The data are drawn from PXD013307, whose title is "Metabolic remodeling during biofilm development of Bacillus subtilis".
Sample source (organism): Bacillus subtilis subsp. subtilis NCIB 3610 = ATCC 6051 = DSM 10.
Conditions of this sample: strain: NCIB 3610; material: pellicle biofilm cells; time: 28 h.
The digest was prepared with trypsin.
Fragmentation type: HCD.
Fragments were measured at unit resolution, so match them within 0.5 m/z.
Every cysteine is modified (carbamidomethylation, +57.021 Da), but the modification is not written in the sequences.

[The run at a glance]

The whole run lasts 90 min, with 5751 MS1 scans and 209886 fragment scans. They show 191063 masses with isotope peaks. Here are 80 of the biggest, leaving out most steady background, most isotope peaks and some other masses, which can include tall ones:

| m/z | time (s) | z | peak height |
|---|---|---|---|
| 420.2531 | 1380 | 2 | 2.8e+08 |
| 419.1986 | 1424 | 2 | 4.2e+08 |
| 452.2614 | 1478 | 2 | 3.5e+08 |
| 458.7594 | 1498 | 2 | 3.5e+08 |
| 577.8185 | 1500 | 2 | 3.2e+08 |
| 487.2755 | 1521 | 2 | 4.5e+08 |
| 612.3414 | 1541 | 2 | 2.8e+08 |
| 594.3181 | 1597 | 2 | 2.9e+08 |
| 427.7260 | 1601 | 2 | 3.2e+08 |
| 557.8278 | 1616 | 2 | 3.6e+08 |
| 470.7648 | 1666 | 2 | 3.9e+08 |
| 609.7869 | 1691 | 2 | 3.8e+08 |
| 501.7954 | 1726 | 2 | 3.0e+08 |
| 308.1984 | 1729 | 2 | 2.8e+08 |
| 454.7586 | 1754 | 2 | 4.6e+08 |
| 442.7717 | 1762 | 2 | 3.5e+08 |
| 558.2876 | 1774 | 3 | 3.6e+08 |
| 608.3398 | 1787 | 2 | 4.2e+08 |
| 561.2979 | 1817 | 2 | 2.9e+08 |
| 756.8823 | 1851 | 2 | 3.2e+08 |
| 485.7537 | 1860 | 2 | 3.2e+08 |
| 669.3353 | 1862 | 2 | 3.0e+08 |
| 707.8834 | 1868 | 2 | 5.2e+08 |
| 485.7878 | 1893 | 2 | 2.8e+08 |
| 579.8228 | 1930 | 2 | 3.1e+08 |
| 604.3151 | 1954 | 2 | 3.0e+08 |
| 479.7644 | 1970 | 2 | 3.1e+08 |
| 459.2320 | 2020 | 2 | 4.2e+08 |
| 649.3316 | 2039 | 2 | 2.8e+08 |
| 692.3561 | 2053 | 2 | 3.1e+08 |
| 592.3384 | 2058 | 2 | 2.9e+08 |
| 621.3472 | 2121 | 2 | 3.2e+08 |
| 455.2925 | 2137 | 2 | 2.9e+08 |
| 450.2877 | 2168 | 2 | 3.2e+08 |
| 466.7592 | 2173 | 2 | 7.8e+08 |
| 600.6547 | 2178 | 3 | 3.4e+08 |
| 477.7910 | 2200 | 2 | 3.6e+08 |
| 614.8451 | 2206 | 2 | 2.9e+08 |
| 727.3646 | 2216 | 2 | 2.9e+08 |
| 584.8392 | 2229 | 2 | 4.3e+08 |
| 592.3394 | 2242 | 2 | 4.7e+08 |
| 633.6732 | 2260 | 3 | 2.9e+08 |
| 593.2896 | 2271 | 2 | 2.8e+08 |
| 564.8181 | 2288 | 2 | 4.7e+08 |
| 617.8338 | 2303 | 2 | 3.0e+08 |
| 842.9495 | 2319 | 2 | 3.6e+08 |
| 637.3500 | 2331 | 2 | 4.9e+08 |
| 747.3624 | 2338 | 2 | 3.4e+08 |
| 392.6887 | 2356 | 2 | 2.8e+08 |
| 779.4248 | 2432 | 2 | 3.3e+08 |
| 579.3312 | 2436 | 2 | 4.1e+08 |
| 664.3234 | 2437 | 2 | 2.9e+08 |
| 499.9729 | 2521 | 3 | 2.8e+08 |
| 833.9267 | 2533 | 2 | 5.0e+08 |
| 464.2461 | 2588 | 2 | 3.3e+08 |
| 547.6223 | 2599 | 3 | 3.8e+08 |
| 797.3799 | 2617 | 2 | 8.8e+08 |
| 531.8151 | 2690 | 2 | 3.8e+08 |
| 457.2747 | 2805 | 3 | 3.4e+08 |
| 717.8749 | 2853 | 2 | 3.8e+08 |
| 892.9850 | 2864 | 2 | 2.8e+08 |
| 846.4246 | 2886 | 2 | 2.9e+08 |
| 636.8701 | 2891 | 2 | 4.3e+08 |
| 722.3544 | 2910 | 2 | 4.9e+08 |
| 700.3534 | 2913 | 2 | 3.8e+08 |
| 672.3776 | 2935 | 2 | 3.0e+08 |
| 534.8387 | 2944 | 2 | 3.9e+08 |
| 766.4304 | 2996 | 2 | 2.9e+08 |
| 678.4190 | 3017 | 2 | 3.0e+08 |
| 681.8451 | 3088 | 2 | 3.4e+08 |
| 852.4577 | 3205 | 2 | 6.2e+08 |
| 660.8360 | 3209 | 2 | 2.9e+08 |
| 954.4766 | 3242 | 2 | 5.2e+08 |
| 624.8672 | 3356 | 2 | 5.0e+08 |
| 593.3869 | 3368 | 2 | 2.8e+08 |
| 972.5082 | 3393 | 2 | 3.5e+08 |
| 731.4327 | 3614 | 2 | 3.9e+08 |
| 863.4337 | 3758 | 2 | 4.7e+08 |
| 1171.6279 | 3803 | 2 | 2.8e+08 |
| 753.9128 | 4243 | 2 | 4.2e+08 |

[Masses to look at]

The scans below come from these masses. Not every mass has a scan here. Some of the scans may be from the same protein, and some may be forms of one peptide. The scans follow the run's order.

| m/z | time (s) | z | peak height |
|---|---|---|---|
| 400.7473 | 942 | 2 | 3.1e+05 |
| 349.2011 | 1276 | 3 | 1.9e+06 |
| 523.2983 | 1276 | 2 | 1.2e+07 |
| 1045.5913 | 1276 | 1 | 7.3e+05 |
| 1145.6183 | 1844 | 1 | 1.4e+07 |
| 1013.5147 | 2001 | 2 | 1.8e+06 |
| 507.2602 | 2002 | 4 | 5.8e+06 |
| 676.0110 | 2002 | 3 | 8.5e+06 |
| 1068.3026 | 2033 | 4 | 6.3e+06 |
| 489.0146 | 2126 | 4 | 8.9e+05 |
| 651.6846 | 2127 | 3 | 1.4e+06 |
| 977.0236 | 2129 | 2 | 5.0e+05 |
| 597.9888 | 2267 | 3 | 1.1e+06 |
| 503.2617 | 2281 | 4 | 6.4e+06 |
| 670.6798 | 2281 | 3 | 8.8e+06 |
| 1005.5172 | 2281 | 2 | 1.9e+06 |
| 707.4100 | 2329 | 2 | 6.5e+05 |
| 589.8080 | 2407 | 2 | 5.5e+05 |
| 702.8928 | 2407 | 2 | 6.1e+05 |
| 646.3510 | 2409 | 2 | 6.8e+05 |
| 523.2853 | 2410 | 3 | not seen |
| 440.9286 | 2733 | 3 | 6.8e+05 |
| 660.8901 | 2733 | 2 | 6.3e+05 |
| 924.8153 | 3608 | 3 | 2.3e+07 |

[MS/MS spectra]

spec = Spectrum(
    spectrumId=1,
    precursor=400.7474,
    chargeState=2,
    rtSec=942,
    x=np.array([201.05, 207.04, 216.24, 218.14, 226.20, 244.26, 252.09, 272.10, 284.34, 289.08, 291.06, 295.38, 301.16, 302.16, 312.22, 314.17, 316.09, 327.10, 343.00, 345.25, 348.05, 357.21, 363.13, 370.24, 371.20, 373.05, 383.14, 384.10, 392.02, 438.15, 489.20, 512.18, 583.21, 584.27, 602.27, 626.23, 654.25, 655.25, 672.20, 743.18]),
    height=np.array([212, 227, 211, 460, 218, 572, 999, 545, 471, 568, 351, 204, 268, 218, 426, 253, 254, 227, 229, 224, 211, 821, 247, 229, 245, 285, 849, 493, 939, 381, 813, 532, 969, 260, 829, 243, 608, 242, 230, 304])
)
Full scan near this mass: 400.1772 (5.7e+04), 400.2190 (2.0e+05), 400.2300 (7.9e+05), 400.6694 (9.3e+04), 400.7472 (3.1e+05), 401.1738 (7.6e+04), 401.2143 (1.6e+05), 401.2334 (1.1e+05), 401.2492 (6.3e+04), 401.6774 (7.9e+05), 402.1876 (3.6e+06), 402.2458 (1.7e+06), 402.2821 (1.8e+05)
Candidate sequences:
1) K[+70.0419]IAEAAK (prob. 0.90)
Source protein: Uncharacterized oxidoreductase YkwC (ykwC, O34948)
Fragment ions: 583.21 [b_5] | 392.02 [p-H2O 2+] | 383.14 [b_3] | 602.27 [y_6] | 489.20 [y_5] | 654.25 [b_6] | 289.08 [y_3] | 512.18 [b_4] | 218.14 [y_2] | 312.22 [b_2] | 655.25 [b_6 13C] | 201.05 [y_2-NH3]

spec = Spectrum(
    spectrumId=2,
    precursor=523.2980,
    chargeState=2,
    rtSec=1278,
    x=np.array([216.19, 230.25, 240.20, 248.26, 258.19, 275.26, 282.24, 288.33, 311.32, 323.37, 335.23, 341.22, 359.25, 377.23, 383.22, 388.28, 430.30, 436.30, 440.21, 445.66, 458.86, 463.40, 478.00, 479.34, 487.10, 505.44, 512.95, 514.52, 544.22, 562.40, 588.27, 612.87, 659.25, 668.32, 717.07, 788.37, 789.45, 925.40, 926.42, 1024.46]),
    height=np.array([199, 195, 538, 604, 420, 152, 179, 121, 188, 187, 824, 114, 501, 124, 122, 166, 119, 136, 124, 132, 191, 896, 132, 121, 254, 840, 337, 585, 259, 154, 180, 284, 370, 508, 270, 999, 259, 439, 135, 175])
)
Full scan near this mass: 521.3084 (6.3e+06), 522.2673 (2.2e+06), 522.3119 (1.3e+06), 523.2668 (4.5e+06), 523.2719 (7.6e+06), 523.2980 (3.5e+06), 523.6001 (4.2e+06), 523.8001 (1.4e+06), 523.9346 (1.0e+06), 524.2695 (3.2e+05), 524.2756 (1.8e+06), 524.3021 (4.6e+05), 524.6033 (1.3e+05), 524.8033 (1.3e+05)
Candidate sequences:
1) EKAESILQK (prob. 0.99)
Source protein: Uncharacterized oxidoreductase YkwC (ykwC, O34948)
Fragment ions: 788.37 [y_7] | 514.52 [p-H2O 2+] | 240.20 [b_2-H2O] | 359.25 [y_6 2+] | 258.19 [b_2] | 789.45 [y_7 13C] | 458.86 [y_8 2+] | 588.27 [y_5] | 388.28 [y_3] | 275.26 [y_2] | 440.21 [b_4-H2O]

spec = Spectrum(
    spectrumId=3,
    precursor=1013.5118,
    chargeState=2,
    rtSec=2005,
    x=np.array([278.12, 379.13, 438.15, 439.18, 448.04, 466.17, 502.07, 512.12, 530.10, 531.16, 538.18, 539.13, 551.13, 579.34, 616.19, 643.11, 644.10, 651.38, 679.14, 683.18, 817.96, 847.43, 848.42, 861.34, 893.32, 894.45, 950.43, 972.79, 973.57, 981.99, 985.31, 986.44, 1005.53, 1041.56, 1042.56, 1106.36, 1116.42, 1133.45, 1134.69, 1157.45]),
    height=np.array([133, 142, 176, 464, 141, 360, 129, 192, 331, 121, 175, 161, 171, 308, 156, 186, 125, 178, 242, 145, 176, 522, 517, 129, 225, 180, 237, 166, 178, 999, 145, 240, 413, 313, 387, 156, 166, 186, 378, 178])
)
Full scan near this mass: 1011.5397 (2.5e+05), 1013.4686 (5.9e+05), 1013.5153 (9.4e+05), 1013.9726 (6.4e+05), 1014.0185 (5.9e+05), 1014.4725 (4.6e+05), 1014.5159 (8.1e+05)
Candidate sequences:
1) SM[+15.9949]ASHILNDGHPVLVYTR (prob. 0.99)
Source protein: Uncharacterized oxidoreductase YkwC (ykwC, O34948)
Fragment ions: 847.43 [y_7] | 439.18 [y_3] | 1042.56 [b_10] | 530.10 [b_5] | 1041.56 [y_9] | 512.12 [b_5-H2O] | 643.11 [b_6] | 651.38 [y_5] | 538.18 [y_4] | 985.31 [b_9] | 278.12 [a_3] | 502.07 [a_5] | 531.16 [b_5 13C]

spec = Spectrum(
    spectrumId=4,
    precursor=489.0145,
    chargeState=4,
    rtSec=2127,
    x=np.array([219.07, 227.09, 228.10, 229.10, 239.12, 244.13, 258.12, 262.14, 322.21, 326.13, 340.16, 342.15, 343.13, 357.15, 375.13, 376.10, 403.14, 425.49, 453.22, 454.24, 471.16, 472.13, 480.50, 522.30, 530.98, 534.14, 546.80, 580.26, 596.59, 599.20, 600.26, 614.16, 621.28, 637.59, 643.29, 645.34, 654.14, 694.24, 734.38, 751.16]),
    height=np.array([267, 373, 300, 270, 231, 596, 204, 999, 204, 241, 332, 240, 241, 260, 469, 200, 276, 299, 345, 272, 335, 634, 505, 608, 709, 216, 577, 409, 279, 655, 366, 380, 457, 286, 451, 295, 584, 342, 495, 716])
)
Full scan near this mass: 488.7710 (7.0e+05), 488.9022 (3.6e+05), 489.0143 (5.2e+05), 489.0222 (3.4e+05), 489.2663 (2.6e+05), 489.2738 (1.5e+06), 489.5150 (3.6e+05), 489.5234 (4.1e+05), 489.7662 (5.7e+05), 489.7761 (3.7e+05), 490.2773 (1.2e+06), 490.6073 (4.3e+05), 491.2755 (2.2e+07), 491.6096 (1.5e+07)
Candidate sequences:
1) EGAYLIDMTTSKPSLAKK (prob. 0.90)
Source protein: Uncharacterized oxidoreductase YkwC (ykwC, O34948)
Fragment ions: 530.98 [y_10 2+] | 654.14 [y_12 2+] | 480.50 [y_9 2+] | 643.29 [y_6] | 596.59 [y_11 2+] | 403.14 [b_4-H2O] | 534.14 [b_5] | 258.12 [b_3] | 322.21 [y_6 2+]

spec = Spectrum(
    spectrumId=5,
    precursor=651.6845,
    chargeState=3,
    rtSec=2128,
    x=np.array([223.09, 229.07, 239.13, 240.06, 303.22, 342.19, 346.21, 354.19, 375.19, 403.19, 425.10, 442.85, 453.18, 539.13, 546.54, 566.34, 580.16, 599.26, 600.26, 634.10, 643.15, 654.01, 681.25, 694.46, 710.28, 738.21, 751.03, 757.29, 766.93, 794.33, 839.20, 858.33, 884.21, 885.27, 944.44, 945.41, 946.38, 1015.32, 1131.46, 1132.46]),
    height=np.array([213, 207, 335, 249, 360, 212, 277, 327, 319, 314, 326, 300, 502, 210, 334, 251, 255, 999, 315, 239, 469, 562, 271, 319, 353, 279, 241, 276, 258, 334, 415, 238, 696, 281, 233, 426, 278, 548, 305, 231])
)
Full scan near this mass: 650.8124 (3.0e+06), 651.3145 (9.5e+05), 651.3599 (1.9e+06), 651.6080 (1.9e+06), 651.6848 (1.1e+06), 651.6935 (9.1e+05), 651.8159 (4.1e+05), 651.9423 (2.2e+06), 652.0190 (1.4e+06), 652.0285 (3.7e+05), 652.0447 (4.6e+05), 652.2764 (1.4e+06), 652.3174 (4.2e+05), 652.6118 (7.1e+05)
Candidate sequences:
1) EGAYLIDMTTSKPSLAKK (prob. 0.90)
Source protein: Uncharacterized oxidoreductase YkwC (ykwC, O34948)
Fragment ions: 884.21 [y_16 2+] | 654.01 [y_12 2+] | 643.15 [y_6] | 710.28 [y_13 2+] | 546.54 [y_5] | 354.19 [y_10 3+] | 403.19 [b_4-H2O] | 346.21 [y_3] | 766.93 [y_14 2+] | 566.34 [y_15 3+] | 858.33 [y_8] | 539.13 [b_10-H2O 2+]

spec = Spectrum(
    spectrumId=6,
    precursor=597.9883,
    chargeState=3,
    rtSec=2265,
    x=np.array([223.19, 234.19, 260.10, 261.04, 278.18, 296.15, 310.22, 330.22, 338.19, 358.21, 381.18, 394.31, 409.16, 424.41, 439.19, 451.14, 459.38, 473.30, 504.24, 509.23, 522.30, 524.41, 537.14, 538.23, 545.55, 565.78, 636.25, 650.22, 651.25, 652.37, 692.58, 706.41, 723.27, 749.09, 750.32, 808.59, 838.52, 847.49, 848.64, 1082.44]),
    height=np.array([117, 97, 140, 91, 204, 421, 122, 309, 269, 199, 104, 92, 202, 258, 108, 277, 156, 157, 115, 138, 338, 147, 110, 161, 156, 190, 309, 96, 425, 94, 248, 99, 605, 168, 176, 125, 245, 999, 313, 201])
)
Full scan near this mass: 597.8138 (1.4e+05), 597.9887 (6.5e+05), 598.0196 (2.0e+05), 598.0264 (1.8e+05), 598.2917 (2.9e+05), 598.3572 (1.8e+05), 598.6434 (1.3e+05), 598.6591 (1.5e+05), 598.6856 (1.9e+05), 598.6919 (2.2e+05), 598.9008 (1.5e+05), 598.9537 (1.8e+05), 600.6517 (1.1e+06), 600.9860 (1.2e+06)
Against scan 3, the neutral mass is about 234.07 Da lighter. The peaks in common include that scan's y_3, y_4, y_5 and y_7. Moved by the same mass: scan 3's b_5 to 296.15 (b_3 here), b_6 to 409.16 (b_4 here).
Candidate sequences:
1) ASHILNDGHPVLVYTR (prob. 0.99)
Source protein: Uncharacterized oxidoreductase YkwC (ykwC, O34948)
Fragment ions: 847.49 [y_7] | 651.25 [y_5] | 296.15 [b_3] | 848.64 [y_7 13C] | 636.25 [b_6] | 424.41 [y_7 2+ or y_11 3+] | 692.58 [y_12 2+] | 409.16 [b_4] | 750.32 [y_6] | 749.09 [y_13 2+] | 538.23 [y_4] | 473.30 [b_9 2+] | 545.55 [y_14 3+] | 504.24 [b_5-H2O] | 439.19 [y_3] | 381.18 [a_4 or b_11 3+] | 652.37 [y_5 13C]

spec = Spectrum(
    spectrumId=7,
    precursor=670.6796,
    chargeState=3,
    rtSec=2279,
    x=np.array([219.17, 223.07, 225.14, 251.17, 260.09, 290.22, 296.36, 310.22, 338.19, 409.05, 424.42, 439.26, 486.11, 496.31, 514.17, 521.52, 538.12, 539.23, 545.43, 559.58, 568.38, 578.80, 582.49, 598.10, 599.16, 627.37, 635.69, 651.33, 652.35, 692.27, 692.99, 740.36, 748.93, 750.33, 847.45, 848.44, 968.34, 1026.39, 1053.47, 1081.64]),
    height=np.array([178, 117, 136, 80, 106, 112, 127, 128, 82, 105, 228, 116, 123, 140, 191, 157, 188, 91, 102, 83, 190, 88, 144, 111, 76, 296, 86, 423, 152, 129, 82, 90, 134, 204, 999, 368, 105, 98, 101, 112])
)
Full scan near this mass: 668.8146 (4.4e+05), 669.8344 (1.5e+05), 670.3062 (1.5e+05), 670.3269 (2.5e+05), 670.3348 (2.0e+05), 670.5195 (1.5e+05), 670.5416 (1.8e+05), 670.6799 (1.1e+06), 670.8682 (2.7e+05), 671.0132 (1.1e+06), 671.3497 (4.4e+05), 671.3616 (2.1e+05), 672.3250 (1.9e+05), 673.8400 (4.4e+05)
Relative to scan 3, the neutral mass is about 15.99 Da lighter. Recurring here: that scan's y_3, y_4, y_5 and y_7. Moved by the same mass: that scan's b_5 to 514.17, b_10 to 1026.39.
Candidate sequences:
1) SMASHILNDGHPVLVYTR (prob. 0.99)
Source protein: Uncharacterized oxidoreductase YkwC (ykwC, O34948)
Fragment ions: 847.45 [y_7] | 651.33 [y_5] | 848.44 [y_7 13C] | 424.42 [y_7 2+ or y_11 3+] | 750.33 [y_6] | 514.17 [b_5] | 538.12 [y_4] | 219.17 [b_2] | 521.52 [y_9 2+] | 652.35 [y_5 13C] | 582.49 [b_11 2+] | 748.93 [y_13 2+] | 692.27 [y_12 2+] | 439.26 [y_3] | 290.22 [b_3] | 598.10 [y_16 3+] | 545.43 [y_14 3+] | 1026.39 [b_10] | 539.23 [y_4 13C] | 740.36 [b_7] | 578.80 [y_10 2+] | 635.69 [y_11 2+ or y_17-H2O 3+]

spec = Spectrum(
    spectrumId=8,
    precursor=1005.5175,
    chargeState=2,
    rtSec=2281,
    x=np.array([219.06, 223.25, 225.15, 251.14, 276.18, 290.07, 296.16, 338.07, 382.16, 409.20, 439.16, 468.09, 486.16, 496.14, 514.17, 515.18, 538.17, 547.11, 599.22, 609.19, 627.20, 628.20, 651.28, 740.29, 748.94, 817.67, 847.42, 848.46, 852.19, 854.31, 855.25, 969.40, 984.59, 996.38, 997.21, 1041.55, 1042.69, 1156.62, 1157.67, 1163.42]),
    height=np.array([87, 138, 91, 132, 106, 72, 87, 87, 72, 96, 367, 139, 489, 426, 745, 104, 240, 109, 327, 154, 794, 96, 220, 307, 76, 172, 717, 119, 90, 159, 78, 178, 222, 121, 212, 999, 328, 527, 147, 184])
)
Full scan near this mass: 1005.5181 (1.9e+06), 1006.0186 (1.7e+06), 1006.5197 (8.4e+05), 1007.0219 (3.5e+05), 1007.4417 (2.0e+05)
The same neutral mass as scan 7, in a different charge state and at about the same time. The peaks in common include that scan's b_3, b_5, b_7, y_3, y_4, y_5, y_7 and y_13 2+.
Candidate sequences:
1) SMASHILNDGHPVLVYTR (prob. 0.99)
Source protein: Uncharacterized oxidoreductase YkwC (ykwC, O34948)
Fragment ions: 1041.55 [y_9] | 627.20 [b_6] | 514.17 [b_5] | 847.42 [y_7] | 1156.62 [y_10] | 486.16 [a_5] | 496.14 [b_5-H2O] | 439.16 [y_3] | 1042.69 [y_9 13C] | 599.22 [a_6] | 740.29 [b_7] | 538.17 [y_4] | 984.59 [y_8] | 651.28 [y_5] | 1163.42 [b_11] | 969.40 [b_9] | 817.67 [y_14 2+] | 854.31 [b_8] | 609.19 [b_6-H2O] | 1157.67 [y_10 13C] | 996.38 [p-H2O 2+] | 848.46 [y_7 13C] | 276.18 [y_2] | 515.18 [b_5 13C] | 628.20 [b_6 13C] | 219.06 [b_2] | 855.25 [b_8 13C] | 748.94 [y_13 2+] | 290.07 [b_3]

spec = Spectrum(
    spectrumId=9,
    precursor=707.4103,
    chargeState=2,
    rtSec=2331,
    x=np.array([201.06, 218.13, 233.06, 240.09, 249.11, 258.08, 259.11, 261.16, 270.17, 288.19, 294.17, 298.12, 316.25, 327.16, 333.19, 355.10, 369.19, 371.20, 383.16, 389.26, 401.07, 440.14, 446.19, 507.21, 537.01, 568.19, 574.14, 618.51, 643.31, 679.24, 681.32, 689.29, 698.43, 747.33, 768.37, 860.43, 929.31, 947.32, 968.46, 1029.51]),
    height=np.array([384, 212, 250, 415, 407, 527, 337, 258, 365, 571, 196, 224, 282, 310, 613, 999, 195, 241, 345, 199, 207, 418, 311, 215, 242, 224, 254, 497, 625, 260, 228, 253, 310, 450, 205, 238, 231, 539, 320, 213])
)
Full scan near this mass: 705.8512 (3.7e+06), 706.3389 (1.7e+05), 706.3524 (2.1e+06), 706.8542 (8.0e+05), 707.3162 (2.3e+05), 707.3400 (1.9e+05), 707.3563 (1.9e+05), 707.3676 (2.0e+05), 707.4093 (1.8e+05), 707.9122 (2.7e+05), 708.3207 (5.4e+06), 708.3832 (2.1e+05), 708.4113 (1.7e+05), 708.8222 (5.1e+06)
Candidate sequences:
1) AESILQK[+70.0419]GAIWK (prob. 0.85)
Source protein: Uncharacterized oxidoreductase YkwC (ykwC, O34948)
Fragment ions: 333.19 [y_2] | 288.19 [b_3] | 201.06 [b_2] | 383.16 [b_4-H2O] | 968.46 [b_9] | 446.19 [y_3] | 698.43 [p-H2O 2+] | 574.14 [y_5] | 507.21 [y_8 2+] | 401.07 [b_4]

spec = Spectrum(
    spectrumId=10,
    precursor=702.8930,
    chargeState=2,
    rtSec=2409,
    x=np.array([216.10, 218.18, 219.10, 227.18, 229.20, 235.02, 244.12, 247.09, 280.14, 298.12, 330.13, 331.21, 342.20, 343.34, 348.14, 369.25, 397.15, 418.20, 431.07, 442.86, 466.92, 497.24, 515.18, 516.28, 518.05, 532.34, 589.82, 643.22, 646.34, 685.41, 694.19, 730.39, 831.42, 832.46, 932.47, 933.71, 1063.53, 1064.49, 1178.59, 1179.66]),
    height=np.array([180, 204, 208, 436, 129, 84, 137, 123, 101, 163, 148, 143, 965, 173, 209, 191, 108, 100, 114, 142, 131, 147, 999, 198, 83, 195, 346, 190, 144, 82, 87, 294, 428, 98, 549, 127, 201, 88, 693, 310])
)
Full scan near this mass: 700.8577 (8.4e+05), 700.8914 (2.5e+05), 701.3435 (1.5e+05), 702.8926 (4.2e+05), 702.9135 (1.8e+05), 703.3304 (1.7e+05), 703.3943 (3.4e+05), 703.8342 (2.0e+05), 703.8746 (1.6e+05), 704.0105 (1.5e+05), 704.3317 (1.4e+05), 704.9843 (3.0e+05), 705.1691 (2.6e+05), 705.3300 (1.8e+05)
Candidate sequences:
1) LIDMTTSKPSLAK (prob. 0.99)
Source protein: Uncharacterized oxidoreductase YkwC (ykwC, O34948)
Fragment ions: 515.18 [y_5] | 342.20 [b_3] | 1178.59 [y_11] | 932.47 [y_9] | 227.18 [b_2] | 831.42 [y_8] | 589.82 [y_11 2+] | 1179.66 [y_11 13C] | 730.39 [y_7] | 218.18 [y_2] | 1063.53 [y_10] | 516.28 [y_5 13C] | 532.34 [y_10 2+] | 643.22 [y_6] | 497.24 [y_5-H2O] | 646.34 [y_12 2+] | 331.21 [y_3] | 466.92 [y_9 2+] | 418.20 [y_4] | 832.46 [y_8 13C] | 1064.49 [y_10 13C]

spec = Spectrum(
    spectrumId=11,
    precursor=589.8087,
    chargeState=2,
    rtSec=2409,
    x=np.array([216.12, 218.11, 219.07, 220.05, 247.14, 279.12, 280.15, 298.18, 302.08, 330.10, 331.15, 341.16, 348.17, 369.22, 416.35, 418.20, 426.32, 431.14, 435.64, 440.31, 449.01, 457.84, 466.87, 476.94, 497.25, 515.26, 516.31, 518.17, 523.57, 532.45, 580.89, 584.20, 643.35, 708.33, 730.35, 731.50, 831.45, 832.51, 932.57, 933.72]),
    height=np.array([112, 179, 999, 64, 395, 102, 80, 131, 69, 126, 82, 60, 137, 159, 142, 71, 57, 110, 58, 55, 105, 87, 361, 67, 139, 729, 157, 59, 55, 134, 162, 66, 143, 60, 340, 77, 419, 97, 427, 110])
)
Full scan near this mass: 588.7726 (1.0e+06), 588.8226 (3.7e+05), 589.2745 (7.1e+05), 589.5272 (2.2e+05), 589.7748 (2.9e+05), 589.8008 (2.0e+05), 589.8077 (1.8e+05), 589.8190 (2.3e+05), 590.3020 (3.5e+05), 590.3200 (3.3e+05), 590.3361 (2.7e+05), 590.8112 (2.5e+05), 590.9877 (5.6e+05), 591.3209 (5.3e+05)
Against scan 10, this peptide measures about 226.17 Da lighter. The two peak together, so the shorter may have broken off the longer in the ion source. Recurring here: that scan's y_4, y_5, y_6, y_7, y_8, y_9, y_9 2+ and y_10 2+.
Candidate sequences:
1) DMTTSKPSLAK (prob. 0.99)
Source protein: Uncharacterized oxidoreductase YkwC (ykwC, O34948)
Fragment ions: 219.07 [a_2] | 515.26 [y_5] | 932.57 [y_9] | 831.45 [y_8] | 247.14 [b_2] | 466.87 [y_9 2+] | 730.35 [y_7] | 218.11 [y_2] | 580.89 [p-H2O 2+] | 516.31 [y_5 13C] | 643.35 [y_6] | 416.35 [y_8 2+] | 497.25 [y_5-H2O] | 348.17 [b_3] | 532.45 [y_10 2+] | 330.10 [b_3-H2O] | 933.72 [y_9 13C] | 431.14 [b_4-H2O] | 449.01 [b_4] | 832.51 [y_8 13C] | 457.84 [y_9-H2O 2+] | 731.50 [y_7 13C] | 418.20 [y_4] | 518.17 [b_5-H2O]

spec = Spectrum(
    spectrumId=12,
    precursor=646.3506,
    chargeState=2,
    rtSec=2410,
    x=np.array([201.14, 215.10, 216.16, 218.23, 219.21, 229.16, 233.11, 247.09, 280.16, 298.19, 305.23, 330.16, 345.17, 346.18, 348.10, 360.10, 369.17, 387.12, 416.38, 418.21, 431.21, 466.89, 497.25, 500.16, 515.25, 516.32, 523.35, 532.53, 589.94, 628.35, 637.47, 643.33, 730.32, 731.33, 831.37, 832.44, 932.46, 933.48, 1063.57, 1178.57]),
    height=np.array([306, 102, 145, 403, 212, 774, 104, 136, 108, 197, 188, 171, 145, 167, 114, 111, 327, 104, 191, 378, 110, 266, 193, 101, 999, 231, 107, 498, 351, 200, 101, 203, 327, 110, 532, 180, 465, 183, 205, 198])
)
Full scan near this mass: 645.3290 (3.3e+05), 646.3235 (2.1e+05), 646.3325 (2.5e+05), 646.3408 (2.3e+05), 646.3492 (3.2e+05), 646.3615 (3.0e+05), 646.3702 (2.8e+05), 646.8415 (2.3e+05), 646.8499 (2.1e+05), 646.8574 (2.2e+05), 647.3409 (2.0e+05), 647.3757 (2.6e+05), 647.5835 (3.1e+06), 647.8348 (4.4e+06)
Compared with scan 11, this peptide measures about 113.08 Da heavier. The two peak together, so the shorter may have broken off the longer in the ion source. Shared peaks include scan 11's y_5, y_6, y_7, y_8, y_8 2+, y_9, y_9 2+ and y_10 2+. Shifted by that mass: that scan's b_2 to 360.10 (b_3 here).
Candidate sequences:
1) IDMTTSKPSLAK (prob. 0.99)
Source protein: Uncharacterized oxidoreductase YkwC (ykwC, O34948)
Fragment ions: 515.25 [y_5] | 229.16 [b_2] | 831.37 [y_8] | 532.53 [y_10 2+] | 932.46 [y_9] | 218.23 [y_2] | 418.21 [y_4] | 589.94 [y_11 2+] | 730.32 [y_7] | 201.14 [a_2] | 466.89 [y_9 2+] | 516.32 [y_5 13C] | 1063.57 [y_10] | 643.33 [y_6] | 1178.57 [y_11] | 497.25 [y_5-H2O] | 416.38 [y_8 2+] | 933.48 [y_9 13C] | 832.44 [y_8 13C] | 360.10 [b_3] | 731.33 [y_7 13C] | 523.35 [y_10-H2O 2+] | 637.47 [p-H2O 2+]

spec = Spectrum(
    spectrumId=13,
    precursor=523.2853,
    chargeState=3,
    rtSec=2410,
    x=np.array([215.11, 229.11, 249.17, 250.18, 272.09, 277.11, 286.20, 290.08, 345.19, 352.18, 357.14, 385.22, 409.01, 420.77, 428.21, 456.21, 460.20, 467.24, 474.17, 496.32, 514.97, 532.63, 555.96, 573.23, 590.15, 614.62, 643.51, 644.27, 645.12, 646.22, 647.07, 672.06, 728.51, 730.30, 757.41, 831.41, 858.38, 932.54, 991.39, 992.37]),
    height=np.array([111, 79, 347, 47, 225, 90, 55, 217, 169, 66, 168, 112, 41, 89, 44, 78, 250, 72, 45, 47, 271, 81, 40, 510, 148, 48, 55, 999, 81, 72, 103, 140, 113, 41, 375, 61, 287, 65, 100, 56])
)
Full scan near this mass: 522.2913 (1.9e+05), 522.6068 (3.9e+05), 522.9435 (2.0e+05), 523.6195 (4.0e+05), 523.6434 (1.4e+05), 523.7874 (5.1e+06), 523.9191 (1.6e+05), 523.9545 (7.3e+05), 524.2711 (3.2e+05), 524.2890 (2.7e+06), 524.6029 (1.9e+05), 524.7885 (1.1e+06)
Relative to scan 10, the neutral mass is about 163.06 Da heavier. Recurring here: scan 10's y_6, y_7, y_8, y_9, y_10 2+ and y_11 2+.
Candidate sequences:
1) YLIDMTTSKPSLAK (prob. 0.99)
Source protein: Uncharacterized oxidoreductase YkwC (ykwC, O34948)
Fragment ions: 249.17 [a_2] | 590.15 [y_11 2+] | 277.11 [b_2] | 532.63 [y_10 2+] | 932.54 [y_9] | 831.41 [y_8] | 643.51 [y_6] | 730.30 [y_7]

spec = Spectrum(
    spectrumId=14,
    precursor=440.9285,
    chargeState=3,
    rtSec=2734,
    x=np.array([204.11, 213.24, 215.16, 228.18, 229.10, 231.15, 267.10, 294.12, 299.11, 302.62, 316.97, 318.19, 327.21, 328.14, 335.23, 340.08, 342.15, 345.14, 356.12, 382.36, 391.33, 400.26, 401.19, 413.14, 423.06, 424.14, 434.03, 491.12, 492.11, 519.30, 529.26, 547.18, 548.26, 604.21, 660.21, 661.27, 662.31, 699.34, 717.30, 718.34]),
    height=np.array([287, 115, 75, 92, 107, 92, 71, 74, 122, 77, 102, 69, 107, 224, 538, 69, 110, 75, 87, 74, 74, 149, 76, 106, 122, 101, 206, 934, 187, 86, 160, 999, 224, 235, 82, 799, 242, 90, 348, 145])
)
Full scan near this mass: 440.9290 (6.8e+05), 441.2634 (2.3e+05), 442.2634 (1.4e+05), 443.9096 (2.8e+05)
Candidate sequences:
1) KTIGFIGLGVMGK (prob. 0.99)
Source protein: Uncharacterized oxidoreductase YkwC (ykwC, O34948)
Fragment ions: 547.18 [b_5] | 491.12 [y_5] | 661.27 [y_7] | 335.23 [y_3] | 717.30 [b_7] | 204.11 [y_2] | 662.31 [y_7 13C] | 604.21 [y_6] | 548.26 [b_5 13C] | 434.03 [y_4] | 492.11 [y_5 13C] | 529.26 [b_5-H2O] | 400.26 [b_4] | 718.34 [b_7 13C] | 699.34 [b_7-H2O] | 660.21 [b_6] | 302.62 [y_6 2+]

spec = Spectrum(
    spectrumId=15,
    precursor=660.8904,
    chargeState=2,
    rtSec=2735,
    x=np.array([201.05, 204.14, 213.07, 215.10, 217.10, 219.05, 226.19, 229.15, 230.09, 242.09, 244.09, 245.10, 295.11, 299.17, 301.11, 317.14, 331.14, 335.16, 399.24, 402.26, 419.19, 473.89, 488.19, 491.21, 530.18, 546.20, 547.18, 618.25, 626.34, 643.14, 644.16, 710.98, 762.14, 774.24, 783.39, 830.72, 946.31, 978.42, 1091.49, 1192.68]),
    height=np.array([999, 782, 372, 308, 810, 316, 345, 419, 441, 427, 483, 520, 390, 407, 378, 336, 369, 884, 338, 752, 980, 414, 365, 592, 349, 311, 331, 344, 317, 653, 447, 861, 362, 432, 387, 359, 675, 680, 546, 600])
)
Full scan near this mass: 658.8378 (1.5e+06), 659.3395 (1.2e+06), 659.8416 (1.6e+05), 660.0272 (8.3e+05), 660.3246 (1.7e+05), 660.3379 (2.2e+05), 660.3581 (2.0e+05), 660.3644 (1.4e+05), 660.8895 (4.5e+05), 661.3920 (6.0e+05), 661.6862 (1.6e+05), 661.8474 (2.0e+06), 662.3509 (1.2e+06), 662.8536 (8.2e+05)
The same neutral mass as scan 14, at another charge and at about the same time. Recurring here: scan 14's b_5, y_2, y_3 and y_5.
Candidate sequences:
1) KTIGFIGLGVMGK (prob. 0.99)
Source protein: Uncharacterized oxidoreductase YkwC (ykwC, O34948)
Fragment ions: 335.16 [y_3] | 204.14 [y_2] | 978.42 [y_10] | 1192.68 [y_12] | 491.21 [y_5] | 1091.49 [y_11] | 230.09 [b_2] | 774.24 [y_8] | 213.07 [b_2-NH3] | 317.14 [y_3-H2O] | 547.18 [b_5] | 546.20 [y_11 2+]

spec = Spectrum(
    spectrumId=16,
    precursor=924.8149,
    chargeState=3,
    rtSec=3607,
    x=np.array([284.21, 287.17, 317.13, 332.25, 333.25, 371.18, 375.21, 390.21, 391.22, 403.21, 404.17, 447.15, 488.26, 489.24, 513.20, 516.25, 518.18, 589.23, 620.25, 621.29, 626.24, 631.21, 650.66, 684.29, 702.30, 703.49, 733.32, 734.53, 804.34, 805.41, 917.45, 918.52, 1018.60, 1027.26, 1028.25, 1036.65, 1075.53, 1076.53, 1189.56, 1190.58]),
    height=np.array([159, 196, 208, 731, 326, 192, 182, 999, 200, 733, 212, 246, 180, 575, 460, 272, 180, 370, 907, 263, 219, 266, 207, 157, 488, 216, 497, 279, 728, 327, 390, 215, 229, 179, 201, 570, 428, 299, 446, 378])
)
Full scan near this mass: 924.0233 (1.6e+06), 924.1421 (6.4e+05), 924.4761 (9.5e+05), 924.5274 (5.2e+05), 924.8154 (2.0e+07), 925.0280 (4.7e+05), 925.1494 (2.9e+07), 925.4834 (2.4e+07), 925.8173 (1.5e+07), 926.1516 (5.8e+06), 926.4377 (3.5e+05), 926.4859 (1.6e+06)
Candidate sequences:
1) ALFALDAPVSGGDIGAQNGTLAIMVGGEK (prob. 0.99)
Source protein: Uncharacterized oxidoreductase YkwC (ykwC, O34948)
Fragment ions: 390.21 [y_4] | 620.25 [y_6] | 403.21 [b_4] | 332.25 [b_3] | 804.34 [y_8] | 489.24 [y_5] | 733.32 [y_7] | 702.30 [b_7] | 1189.56 [y_12] | 1075.53 [y_11] | 917.45 [y_9] | 1190.58 [y_12 13C] | 805.41 [y_8 13C] | 1076.53 [y_11 13C] | 516.25 [b_5] | 631.21 [b_6] | 621.29 [y_6 13C] | 1018.60 [y_10] | 703.49 [b_7 13C] | 918.52 [y_9 13C] | 404.17 [b_4 13C] | 391.22 [y_4 13C] | 375.21 [a_4] | 488.26 [a_5]

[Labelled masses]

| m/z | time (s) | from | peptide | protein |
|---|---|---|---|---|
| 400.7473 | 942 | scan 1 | K[+70.0419]IAEAAK | ykwC |
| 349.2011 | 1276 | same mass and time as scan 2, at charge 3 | EKAESILQK | ykwC |
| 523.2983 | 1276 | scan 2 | EKAESILQK | ykwC |
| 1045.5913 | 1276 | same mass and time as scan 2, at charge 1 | EKAESILQK | ykwC |
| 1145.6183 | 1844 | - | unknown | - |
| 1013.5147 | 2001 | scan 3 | SM[+15.9949]ASHILNDGHPVLVYTR | ykwC |
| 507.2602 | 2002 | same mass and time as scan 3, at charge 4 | SM[+15.9949]ASHILNDGHPVLVYTR | ykwC |
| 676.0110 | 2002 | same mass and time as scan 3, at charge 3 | SM[+15.9949]ASHILNDGHPVLVYTR | ykwC |
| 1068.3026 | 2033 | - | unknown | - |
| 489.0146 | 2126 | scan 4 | EGAYLIDMTTSKPSLAKK | ykwC |
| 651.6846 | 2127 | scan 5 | EGAYLIDMTTSKPSLAKK | ykwC |
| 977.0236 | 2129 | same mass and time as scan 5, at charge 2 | EGAYLIDMTTSKPSLAKK | ykwC |
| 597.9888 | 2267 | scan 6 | ASHILNDGHPVLVYTR | ykwC |
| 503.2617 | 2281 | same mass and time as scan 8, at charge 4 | SMASHILNDGHPVLVYTR | ykwC |
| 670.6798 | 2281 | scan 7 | SMASHILNDGHPVLVYTR | ykwC |
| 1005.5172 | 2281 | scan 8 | SMASHILNDGHPVLVYTR | ykwC |
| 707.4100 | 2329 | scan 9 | AESILQK[+70.0419]GAIWK | ykwC |
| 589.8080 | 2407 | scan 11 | DMTTSKPSLAK | ykwC |
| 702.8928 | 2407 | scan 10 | LIDMTTSKPSLAK | ykwC |
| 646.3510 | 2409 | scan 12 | IDMTTSKPSLAK | ykwC |
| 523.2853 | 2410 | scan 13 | YLIDMTTSKPSLAK | ykwC |
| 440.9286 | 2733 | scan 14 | KTIGFIGLGVMGK | ykwC |
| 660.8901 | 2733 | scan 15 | KTIGFIGLGVMGK | ykwC |
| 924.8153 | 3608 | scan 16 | ALFALDAPVSGGDIGAQNGTLAIMVGGEK | ykwC |

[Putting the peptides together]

- Scans 1, 2, 3, 4, 5, 6, 7, 8, 9, 10, 11, 12, 13, 14, 15 and 16: 12 peptides of Uncharacterized oxidoreductase YkwC (ykwC, O34948). These scans cover residues 3-33, 36-49, 88-111 and 114-142 of its 288 residues.